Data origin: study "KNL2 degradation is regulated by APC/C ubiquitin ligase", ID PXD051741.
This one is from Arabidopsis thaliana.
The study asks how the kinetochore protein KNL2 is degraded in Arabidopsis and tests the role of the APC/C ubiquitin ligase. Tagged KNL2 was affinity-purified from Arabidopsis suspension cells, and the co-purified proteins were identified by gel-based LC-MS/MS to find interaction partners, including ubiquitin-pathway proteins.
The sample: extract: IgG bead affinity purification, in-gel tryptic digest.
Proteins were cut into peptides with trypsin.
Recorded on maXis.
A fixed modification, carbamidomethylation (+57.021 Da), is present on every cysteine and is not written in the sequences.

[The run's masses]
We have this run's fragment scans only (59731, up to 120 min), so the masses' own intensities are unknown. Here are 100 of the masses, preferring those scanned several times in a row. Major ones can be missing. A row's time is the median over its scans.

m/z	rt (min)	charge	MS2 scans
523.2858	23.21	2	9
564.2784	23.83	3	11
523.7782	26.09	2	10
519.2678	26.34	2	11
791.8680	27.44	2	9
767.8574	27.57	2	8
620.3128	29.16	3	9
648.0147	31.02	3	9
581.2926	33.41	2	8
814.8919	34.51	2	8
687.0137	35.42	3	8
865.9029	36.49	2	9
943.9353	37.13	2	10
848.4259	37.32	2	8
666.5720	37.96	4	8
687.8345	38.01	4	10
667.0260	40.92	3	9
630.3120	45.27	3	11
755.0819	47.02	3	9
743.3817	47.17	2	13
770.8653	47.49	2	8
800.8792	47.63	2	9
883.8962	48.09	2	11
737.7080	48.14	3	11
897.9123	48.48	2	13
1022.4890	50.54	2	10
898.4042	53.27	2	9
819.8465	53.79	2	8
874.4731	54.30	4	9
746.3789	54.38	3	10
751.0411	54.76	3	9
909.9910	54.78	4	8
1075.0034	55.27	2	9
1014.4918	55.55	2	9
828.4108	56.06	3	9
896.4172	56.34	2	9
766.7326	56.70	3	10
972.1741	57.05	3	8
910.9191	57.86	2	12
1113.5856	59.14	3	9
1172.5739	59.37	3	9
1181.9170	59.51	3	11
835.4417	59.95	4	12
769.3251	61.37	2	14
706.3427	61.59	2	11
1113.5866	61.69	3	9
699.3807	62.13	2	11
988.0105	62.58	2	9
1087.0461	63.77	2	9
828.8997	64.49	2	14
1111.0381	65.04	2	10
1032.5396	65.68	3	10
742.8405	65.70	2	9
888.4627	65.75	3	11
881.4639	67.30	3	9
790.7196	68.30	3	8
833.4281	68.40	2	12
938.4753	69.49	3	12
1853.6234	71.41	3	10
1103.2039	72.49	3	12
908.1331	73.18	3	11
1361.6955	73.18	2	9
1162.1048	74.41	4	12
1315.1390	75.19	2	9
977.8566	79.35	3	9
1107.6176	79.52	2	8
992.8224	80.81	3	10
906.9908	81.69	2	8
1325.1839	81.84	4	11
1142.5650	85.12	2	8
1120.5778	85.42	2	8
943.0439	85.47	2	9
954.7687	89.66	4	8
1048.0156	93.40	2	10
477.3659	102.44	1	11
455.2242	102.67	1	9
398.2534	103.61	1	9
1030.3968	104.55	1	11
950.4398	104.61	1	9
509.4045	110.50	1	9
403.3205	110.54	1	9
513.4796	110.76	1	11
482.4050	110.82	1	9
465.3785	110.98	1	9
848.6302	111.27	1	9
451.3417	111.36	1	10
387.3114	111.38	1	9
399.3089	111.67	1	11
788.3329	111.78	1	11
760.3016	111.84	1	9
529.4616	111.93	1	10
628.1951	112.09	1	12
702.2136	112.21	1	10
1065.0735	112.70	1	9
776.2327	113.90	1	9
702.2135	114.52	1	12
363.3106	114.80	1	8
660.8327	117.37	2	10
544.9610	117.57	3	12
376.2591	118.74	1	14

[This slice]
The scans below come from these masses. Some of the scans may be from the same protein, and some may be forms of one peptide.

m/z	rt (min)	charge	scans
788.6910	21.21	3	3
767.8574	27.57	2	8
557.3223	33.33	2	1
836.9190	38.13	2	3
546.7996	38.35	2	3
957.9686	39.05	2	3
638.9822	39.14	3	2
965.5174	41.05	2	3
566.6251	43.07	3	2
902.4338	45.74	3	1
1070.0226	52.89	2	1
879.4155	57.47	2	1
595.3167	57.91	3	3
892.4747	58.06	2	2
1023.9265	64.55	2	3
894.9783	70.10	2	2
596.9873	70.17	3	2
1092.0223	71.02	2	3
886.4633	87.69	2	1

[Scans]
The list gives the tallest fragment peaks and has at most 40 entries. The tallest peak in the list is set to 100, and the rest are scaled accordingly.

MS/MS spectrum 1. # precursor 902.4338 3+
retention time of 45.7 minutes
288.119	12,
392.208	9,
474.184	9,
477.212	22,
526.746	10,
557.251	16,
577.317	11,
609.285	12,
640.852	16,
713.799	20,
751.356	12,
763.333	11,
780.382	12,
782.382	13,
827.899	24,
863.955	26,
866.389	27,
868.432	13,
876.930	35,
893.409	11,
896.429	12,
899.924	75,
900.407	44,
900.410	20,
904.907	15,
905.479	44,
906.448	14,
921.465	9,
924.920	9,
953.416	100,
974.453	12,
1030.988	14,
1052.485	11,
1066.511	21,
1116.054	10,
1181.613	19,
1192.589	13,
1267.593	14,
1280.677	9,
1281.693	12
Fragment matches: 953.42 = y10; 876.93 = b18²⁺; 866.39 = y9; 477.21 = y10²⁺; 1181.61 = b12; 557.25 = b6-H2O; 640.85 = b13²⁺; 868.43 = b18-NH3²⁺; 751.36 = y8; 896.43 = parent-H2O³⁺; 288.12 = b3; 1052.49 = y11; 526.75 = y11²⁺; 392.21 = y4; 1280.68 = b13
Sequence: TADSTVALVHSVVSNGDVSN(deam)GNTSASSK
Est. probability: 0.90

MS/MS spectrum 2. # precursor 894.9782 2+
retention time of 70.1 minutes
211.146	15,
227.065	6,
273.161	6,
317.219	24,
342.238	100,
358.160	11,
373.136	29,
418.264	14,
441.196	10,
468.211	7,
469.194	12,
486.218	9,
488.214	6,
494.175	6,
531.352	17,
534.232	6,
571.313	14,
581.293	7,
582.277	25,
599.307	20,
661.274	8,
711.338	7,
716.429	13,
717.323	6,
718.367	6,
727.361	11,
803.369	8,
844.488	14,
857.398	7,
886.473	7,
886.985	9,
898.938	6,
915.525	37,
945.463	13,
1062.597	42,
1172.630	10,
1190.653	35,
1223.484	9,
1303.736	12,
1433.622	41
Fragment matches: 1062.60 = y10; 915.53 = y9; 1190.65 = y11; 373.14 = b3; 582.28 = b5-NH3; 317.22 = y3; 599.31 = b5; 531.35 = y5; 844.49 = y8; 418.26 = y4; 716.43 = y7; 945.46 = b8; 469.19 = b4-NH3; 1303.74 = y12; 358.16 = internal DEL; 727.36 = b6; 1172.63 = y11-H2O; 486.22 = b4; 581.29 = b5-H2O; 886.47 = parent-NH3²⁺; 857.40 = b7-NH3; 468.21 = b4-H2O; 227.07 = b2-NH3
Sequence: QDELLQFAQNAITGLK
Est. probability: 0.99

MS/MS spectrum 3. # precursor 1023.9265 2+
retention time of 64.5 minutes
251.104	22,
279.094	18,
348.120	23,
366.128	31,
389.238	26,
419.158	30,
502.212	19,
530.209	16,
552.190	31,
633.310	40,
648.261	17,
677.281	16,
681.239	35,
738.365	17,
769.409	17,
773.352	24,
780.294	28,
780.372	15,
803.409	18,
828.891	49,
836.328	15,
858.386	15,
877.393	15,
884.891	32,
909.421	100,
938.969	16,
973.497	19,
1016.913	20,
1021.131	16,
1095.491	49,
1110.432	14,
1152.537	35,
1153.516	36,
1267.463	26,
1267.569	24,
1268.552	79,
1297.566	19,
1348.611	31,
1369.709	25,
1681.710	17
Fragment matches: 909.42 = y7; 1095.49 = y8; 633.31 = y5; 1152.54 = y9; 681.24 = b6; 884.89 = y15²⁺; 552.19 = b5; 366.13 = b3; 1348.61 = y11-H2O; 419.16 = b4-H2O; 780.29 = b7; 389.24 = y3; 1267.46 = b11; 1267.57 = y10; 348.12 = b3-H2O; 251.10 = a2; 279.09 = b2; 1681.71 = y14; 780.37 = y6
Sequence: DYSADEVDGWEFDELEK
Est. probability: 0.99

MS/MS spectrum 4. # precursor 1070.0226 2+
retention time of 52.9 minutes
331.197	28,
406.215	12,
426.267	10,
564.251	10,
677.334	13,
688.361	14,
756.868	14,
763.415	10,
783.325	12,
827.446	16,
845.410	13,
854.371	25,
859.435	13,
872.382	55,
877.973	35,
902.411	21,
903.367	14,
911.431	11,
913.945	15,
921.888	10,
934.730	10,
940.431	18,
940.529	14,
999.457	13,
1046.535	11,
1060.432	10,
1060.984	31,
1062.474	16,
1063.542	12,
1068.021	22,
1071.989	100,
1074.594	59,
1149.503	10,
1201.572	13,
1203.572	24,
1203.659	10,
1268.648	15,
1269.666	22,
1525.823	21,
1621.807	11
Fragment matches: 872.38 = b9; 854.37 = b9-H2O; 677.33 = y5; 783.33 = b8-H2O; 1621.81 = y14; 1203.66 = y10-CH4SO; 564.25 = y4
Sequence: EALGM(ox)PEGAPPPWLINM(ox)QR
Est. probability: 0.60

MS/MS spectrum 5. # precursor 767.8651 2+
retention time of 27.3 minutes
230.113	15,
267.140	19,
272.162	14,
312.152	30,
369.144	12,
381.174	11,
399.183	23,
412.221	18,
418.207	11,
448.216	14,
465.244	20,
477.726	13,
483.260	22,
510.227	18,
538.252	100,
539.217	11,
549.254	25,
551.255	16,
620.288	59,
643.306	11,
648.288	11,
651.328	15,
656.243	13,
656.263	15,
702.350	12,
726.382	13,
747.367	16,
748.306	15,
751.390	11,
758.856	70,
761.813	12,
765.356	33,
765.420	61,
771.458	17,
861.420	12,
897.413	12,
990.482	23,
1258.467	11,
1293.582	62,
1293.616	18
Fragment matches: 758.86 = parent-H2O²⁺; 1293.58 = y12; 620.29 = y6; 312.15 = b3-NH3; 549.25 = y5; 990.48 = y9; 399.18 = b4-NH3; 551.26 = y10-H2O²⁺; 272.16 = internal LAS; 861.42 = y8
Sequence: QLSSEEQLASDEAK
Est. probability: 0.90

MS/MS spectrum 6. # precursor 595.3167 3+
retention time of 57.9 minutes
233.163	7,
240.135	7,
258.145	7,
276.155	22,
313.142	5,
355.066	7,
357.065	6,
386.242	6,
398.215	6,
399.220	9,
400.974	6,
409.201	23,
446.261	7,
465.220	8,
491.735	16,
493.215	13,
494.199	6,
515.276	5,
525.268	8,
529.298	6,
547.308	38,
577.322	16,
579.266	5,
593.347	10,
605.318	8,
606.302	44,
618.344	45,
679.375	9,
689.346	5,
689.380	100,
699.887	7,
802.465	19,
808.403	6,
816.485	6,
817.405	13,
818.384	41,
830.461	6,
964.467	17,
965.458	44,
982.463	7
Fragment matches: 689.38 = y7; 618.34 = y6; 606.30 = b5-NH3; 965.46 = b8-NH3; 818.38 = b7-NH3; 547.31 = y5; 409.20 = b7-H2O²⁺; 276.16 = y2; 802.47 = y8; 964.47 = b8-H2O; 491.74 = b8²⁺; 493.22 = b4-NH3; 817.41 = b7-H2O; 605.32 = b5-H2O; 446.26 = y4; 258.15 = y2-H2O; 982.46 = b8; 529.30 = y5-H2O; 398.22 = internal FHL; 689.35 = b13-H2O²⁺
Sequence: QPFHLPDFIAATGIEK
Est. probability: 0.90

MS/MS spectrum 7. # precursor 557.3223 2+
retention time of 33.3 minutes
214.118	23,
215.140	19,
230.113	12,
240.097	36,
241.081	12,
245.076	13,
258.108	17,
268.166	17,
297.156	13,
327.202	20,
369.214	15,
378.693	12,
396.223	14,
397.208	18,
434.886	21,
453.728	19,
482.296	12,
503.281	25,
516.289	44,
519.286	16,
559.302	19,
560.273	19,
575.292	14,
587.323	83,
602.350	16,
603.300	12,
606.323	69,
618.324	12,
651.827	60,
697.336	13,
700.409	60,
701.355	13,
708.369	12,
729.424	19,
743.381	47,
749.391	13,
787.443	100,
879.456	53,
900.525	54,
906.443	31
Fragment matches: 787.44 = y8; 587.32 = y6; 700.41 = y7; 900.53 = y9; 516.29 = y5; 214.12 = b2; 327.20 = b3; 397.21 = b4-NH3; 396.22 = b4-H2O
Sequence: VNLSLAAAQAR
Est. probability: 0.99

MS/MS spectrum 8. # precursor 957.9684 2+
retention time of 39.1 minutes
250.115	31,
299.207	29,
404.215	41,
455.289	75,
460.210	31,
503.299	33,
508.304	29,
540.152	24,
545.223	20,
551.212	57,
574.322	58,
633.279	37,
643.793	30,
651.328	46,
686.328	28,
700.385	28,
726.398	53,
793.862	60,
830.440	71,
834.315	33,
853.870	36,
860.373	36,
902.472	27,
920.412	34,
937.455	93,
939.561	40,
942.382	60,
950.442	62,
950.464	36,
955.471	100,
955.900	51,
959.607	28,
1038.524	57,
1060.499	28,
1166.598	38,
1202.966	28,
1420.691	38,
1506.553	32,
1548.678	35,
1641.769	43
Fragment matches: 830.44 = y9; 574.32 = y6; 551.21 = b5; 404.22 = y4; 1166.60 = y12; 860.37 = b8-NH3
Sequence: NYADSVVQHAGQAVAEGAK
Est. probability: 0.90

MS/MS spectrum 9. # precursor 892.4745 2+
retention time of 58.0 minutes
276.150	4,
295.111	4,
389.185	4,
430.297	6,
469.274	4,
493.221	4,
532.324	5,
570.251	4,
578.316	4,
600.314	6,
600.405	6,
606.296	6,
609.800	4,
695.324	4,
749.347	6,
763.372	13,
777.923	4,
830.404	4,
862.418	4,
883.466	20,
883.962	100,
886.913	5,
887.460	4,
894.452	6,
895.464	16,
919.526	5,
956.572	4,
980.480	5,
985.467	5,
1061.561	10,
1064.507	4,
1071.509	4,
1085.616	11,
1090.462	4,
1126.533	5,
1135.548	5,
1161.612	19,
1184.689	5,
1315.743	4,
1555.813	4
Fragment matches: 883.96 = parent-NH3²⁺; 883.47 = parent-H2O²⁺; 1161.61 = y11; 606.30 = b5-NH3; 493.22 = b4-NH3; 276.15 = y2
Sequence: QPFHLPDFIAATGIEK
Est. probability: 0.60

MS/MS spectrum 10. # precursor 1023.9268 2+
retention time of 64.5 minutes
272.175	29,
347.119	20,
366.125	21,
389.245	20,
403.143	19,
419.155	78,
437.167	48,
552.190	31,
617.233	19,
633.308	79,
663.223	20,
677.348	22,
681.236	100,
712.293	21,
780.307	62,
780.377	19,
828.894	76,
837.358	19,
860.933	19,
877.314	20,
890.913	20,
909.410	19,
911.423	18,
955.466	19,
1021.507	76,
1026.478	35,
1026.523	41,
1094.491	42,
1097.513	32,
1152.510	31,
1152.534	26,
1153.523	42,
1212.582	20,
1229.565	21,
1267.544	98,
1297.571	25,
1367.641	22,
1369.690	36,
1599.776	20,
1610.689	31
The same precursor as scan 3 and at about the same time. Shared peaks include scan 3's b5, b6, b7, y3, y5, y6, y7 and y10.
Fragment matches: 681.24 = b6; 1267.54 = y10; 633.31 = y5; 419.16 = b4-H2O; 780.31 = b7; 437.17 = b4; 1153.52 = y9 isotope; 1152.51 = y9; 552.19 = b5; 1610.69 = y13; 366.13 = b3; 663.22 = b6-H2O; 877.31 = b8-H2O; 389.25 = y3; 403.14 = internal SADE; 909.41 = y7; 780.38 = y6
Sequence: DYSADEVDGWEFDELEK
Est. probability: 0.99

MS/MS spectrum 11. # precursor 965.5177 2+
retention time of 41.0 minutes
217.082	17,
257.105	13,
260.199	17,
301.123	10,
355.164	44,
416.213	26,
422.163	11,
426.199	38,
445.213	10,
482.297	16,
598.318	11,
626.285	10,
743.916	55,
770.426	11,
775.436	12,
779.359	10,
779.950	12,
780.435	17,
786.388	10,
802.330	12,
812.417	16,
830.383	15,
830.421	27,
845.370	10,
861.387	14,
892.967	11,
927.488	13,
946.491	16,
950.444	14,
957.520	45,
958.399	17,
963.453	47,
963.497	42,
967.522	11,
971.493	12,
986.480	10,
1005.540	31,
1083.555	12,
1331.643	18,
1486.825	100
Fragment matches: 1486.83 = y14; 743.92 = y14²⁺; 355.16 = b4-H2O; 426.20 = b5-H2O; 1005.54 = y9; 260.20 = y2; 812.42 = b9; 482.30 = internal PGTLL; 1083.56 = b12; 770.43 = y15-H2O²⁺; 786.39 = b16²⁺
Sequence: GESVAPGTLLGTSHTYVIK
Est. probability: 0.90

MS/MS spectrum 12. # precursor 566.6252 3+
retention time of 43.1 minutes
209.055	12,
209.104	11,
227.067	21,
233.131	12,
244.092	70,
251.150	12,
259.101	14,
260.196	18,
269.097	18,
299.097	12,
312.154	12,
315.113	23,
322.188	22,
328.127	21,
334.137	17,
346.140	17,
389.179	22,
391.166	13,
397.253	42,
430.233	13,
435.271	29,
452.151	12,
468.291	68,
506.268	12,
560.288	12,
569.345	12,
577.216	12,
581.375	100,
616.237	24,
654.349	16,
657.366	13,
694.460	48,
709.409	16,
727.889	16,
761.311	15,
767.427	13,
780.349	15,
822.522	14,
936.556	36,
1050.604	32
Fragment matches: 581.38 = y5; 244.09 = b2; 468.29 = y4; 694.46 = y6; 397.25 = y3; 936.56 = y8; 1050.60 = y9; 435.27 = internal IIAH; 322.19 = internal IAH; 227.07 = b2-NH3; 260.20 = y2; 334.14 = internal FGE; 654.35 = y12²⁺; 727.89 = y13²⁺; 822.52 = y7; 251.15 = internal HL; 577.22 = b5; 209.10 = internal AH
Sequence: DQFGEANNQIIAHLK
Est. probability: 0.99

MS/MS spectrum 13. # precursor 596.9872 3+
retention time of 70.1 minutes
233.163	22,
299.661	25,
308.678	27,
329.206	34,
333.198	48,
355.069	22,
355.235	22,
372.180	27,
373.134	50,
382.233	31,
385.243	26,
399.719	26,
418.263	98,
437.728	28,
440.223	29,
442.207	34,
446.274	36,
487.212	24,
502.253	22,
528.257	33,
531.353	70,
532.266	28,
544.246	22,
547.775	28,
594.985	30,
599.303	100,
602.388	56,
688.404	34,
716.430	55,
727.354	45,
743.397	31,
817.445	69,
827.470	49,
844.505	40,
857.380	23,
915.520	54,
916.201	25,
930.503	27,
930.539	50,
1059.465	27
Same neutral mass as scan 2, at another charge and at about the same time. Recurring here: that scan's b3, b5, b6, y4, y5, y7, y8 and y9.
Fragment matches: 599.30 = b5; 418.26 = y4; 531.35 = y5; 602.39 = y6; 716.43 = y7; 915.52 = y9; 373.13 = b3; 827.47 = y8-NH3; 727.35 = b6; 844.51 = y8; 385.24 = internal ITGL; 355.24 = internal LLQ
Sequence: QDELLQFAQNAITGLK
Est. probability: 0.99

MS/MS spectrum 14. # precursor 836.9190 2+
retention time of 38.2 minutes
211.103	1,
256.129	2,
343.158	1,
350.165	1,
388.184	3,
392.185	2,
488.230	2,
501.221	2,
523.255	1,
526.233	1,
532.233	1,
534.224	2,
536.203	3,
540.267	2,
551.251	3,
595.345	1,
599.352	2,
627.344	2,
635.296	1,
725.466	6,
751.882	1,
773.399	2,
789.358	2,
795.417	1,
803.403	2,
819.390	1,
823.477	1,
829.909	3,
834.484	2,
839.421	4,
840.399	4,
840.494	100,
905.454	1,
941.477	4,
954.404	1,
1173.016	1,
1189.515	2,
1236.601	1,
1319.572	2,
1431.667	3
Fragment matches: 1431.67 = y11; 540.27 = y4; 1189.52 = y9; 595.35 = b5-H2O; 905.45 = b7
Sequence: KILEEEYIDYETK
Est. probability: 0.90

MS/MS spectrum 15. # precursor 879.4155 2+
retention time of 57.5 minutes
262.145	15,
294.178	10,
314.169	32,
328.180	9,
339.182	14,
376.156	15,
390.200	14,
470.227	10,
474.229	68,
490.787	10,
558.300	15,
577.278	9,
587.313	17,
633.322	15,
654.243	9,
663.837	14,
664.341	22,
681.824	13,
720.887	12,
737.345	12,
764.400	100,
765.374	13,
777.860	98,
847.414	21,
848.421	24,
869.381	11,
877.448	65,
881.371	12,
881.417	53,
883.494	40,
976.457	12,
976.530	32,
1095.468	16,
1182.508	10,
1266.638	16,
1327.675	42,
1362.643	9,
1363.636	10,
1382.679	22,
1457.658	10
Fragment matches: 877.45 = y7; 976.53 = y8; 1382.68 = y11; 847.41 = parent-CH4SO²⁺; 376.16 = b3; 976.46 = b8-H2O; 881.37 = b7; 294.18 = y2; 654.24 = b5
Sequence: M(ox)DIDYQVLHDAFFK
Est. probability: 0.90

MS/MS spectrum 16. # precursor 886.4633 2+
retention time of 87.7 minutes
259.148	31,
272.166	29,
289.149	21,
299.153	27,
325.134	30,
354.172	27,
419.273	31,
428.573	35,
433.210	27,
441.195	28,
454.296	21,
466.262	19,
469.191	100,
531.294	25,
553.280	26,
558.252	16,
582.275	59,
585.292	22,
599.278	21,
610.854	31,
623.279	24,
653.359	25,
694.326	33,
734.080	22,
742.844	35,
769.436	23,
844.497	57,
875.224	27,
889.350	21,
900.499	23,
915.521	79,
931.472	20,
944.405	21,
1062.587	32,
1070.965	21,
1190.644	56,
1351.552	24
Relative to scan 2, this peptide measures about 17.03 Da lighter. Shared peaks include that scan's y9, y10 and y11. Moved by the same mass: that scan's b4 to 469.19, b5 to 582.28.
Fragment matches: 469.19 = b4; 915.52 = y9; 582.28 = b5; 1190.64 = y11; 1062.59 = y10; 441.20 = a4
Sequence: (pyro)-QDELLQFAQNAITGLK
Est. probability: 0.90

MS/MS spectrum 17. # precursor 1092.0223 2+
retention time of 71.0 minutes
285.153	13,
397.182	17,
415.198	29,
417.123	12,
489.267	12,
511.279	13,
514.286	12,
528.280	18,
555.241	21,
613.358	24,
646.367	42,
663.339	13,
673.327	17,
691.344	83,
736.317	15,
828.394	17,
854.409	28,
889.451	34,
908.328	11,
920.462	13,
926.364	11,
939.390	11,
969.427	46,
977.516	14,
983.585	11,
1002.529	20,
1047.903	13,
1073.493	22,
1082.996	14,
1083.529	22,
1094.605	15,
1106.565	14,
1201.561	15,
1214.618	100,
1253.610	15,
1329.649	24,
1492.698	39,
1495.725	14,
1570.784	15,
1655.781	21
Fragment matches: 1214.62 = y11; 691.34 = b5; 969.43 = b7; 646.37 = y5; 1492.70 = y13; 889.45 = y8; 415.20 = b3; 854.41 = b6; 1329.65 = y12; 1083.53 = parent-NH3²⁺; 555.24 = internal LYYD; 1655.78 = y14; 1002.53 = y9; 528.28 = b4; 828.39 = y14²⁺; 673.33 = b5-H2O; 397.18 = b3-H2O
Sequence: EWVLYYDPDIGGEPLNFR
Est. probability: 0.90

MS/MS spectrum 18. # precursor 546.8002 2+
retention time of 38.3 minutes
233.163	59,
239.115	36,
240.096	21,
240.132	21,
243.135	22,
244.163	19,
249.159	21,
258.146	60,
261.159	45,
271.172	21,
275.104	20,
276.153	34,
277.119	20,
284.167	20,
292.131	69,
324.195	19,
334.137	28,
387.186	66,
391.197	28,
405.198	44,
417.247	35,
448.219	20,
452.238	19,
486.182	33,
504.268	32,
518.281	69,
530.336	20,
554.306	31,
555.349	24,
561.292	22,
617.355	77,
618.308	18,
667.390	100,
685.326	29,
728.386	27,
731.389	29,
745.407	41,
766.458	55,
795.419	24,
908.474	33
Fragment matches: 617.36 = y5; 518.28 = y4; 387.19 = y3-H2O; 258.15 = y2-H2O; 405.20 = y3; 745.41 = y6; 276.15 = y2; 908.47 = y7; 391.20 = internal YQV; 728.39 = y6-NH3
Sequence: ALYQVLEEK
Est. probability: 0.99

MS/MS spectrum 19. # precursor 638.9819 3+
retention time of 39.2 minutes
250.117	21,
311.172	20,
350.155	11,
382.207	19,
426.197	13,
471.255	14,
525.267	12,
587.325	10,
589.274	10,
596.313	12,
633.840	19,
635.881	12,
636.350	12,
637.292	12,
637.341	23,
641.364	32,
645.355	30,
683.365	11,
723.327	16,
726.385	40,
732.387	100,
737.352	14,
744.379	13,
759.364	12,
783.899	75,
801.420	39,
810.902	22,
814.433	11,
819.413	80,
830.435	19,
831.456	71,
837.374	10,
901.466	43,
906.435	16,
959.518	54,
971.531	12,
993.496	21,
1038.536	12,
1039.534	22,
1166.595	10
Fragment matches: 819.41 = y17²⁺; 783.90 = y16²⁺; 901.47 = y10; 726.39 = y15²⁺; 645.36 = y7; 810.90 = y17-NH3²⁺; 250.12 = a2; 830.44 = y9; 1038.54 = y11; 1166.60 = y12
Sequence: NYADSVVQHAGQAVAEGAK
Est. probability: 0.90

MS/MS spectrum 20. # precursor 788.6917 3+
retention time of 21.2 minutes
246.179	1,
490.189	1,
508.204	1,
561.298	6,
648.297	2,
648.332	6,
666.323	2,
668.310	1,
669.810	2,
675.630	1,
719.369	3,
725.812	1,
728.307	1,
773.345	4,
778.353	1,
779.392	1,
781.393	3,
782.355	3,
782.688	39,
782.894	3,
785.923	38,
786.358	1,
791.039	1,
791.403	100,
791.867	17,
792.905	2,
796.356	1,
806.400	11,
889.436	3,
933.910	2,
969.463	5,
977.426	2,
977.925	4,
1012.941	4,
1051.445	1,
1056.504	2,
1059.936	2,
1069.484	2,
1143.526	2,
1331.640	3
Fragment matches: 782.69 = parent-H2O³⁺; 977.93 = y17²⁺ isotope; 1012.94 = y18²⁺; 977.43 = y17²⁺; 1059.94 = b19²⁺; 1069.48 = y19²⁺; 933.91 = y16²⁺; 668.31 = y11²⁺; 675.63 = y18³⁺; 1051.45 = b19-NH3²⁺; 796.36 = y14-NH3²⁺; 246.18 = y2
Sequence: EPLASEEDGTKDESEEKEDVK
Est. probability: 0.90

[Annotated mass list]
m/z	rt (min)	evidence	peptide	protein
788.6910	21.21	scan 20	EPLASEEDGTKDESEEKEDVK	Proline-rich spliceosome-associated (PSP) family protein (A0A1P8B4Y6)
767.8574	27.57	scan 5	QLSSEEQLASDEAK	At5g13560 (Q8GY46)
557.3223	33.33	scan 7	VNLSLAAAQAR	At5g13560 (Q8GY46)
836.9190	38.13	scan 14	KILEEEYIDYETK	At5g13560 (Q8GY46)
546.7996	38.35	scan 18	ALYQVLEEK	Proline-rich spliceosome-associated (PSP) family protein (A0A1P8B4Y6)
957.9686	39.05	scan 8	NYADSVVQHAGQAVAEGAK	At5g13560 (Q8GY46)
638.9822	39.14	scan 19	NYADSVVQHAGQAVAEGAK	At5g13560 (Q8GY46)
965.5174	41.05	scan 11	GESVAPGTLLGTSHTYVIK	Proline-rich spliceosome-associated (PSP) family protein (A0A1P8B4Y6)
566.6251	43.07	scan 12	DQFGEANNQIIAHLK	At5g13560 (Q8GY46)
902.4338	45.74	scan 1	TADSTVALVHSVVSNGDVSN(deam)GNTSASSK	Proline-rich spliceosome-associated (PSP) family protein (A0A1P8B4Y6)
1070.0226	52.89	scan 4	EALGM(ox)PEGAPPPWLINM(ox)QR (uncertain)	Proline-rich spliceosome-associated (PSP) family protein (A0A1P8B4Y6), if the peptide is right
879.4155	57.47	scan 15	M(ox)DIDYQVLHDAFFK	Proline-rich spliceosome-associated (PSP) family protein (A0A1P8B4Y6)
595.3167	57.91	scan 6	QPFHLPDFIAATGIEK	Proline-rich spliceosome-associated (PSP) family protein (A0A1P8B4Y6)
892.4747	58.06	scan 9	QPFHLPDFIAATGIEK (uncertain)	Proline-rich spliceosome-associated (PSP) family protein (A0A1P8B4Y6), if the peptide is right
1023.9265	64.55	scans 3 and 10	DYSADEVDGWEFDELEK	At5g13560 (Q8GY46)
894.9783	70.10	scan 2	QDELLQFAQNAITGLK	At5g13560 (Q8GY46)
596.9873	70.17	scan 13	QDELLQFAQNAITGLK	At5g13560 (Q8GY46)
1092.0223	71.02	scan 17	EWVLYYDPDIGGEPLNFR	At5g13560 (Q8GY46)
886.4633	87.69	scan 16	(pyro)-QDELLQFAQNAITGLK	At5g13560 (Q8GY46)

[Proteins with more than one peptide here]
- Scans 1, 6, 11, 15, 18 and 20: 6 peptides of Proline-rich spliceosome-associated (PSP) family protein (At4g21660, A0A1P8B4Y6). These scans cover residues 2-29, 109-129, 317-332, 361-374 and 562-589 of its 678 residues. Scans 4 and 9 may belong here too.
- Scans 2, 3, 5, 7, 8, 10, 12, 13, 14, 16, 17 and 19: 8 peptides of At5g13560 (At5g13560, Q8GY46). These scans cover residues 26-44, 103-116, 119-136, 205-220, 372-382, 391-405, 515-527 and 660-676 of its 679 residues.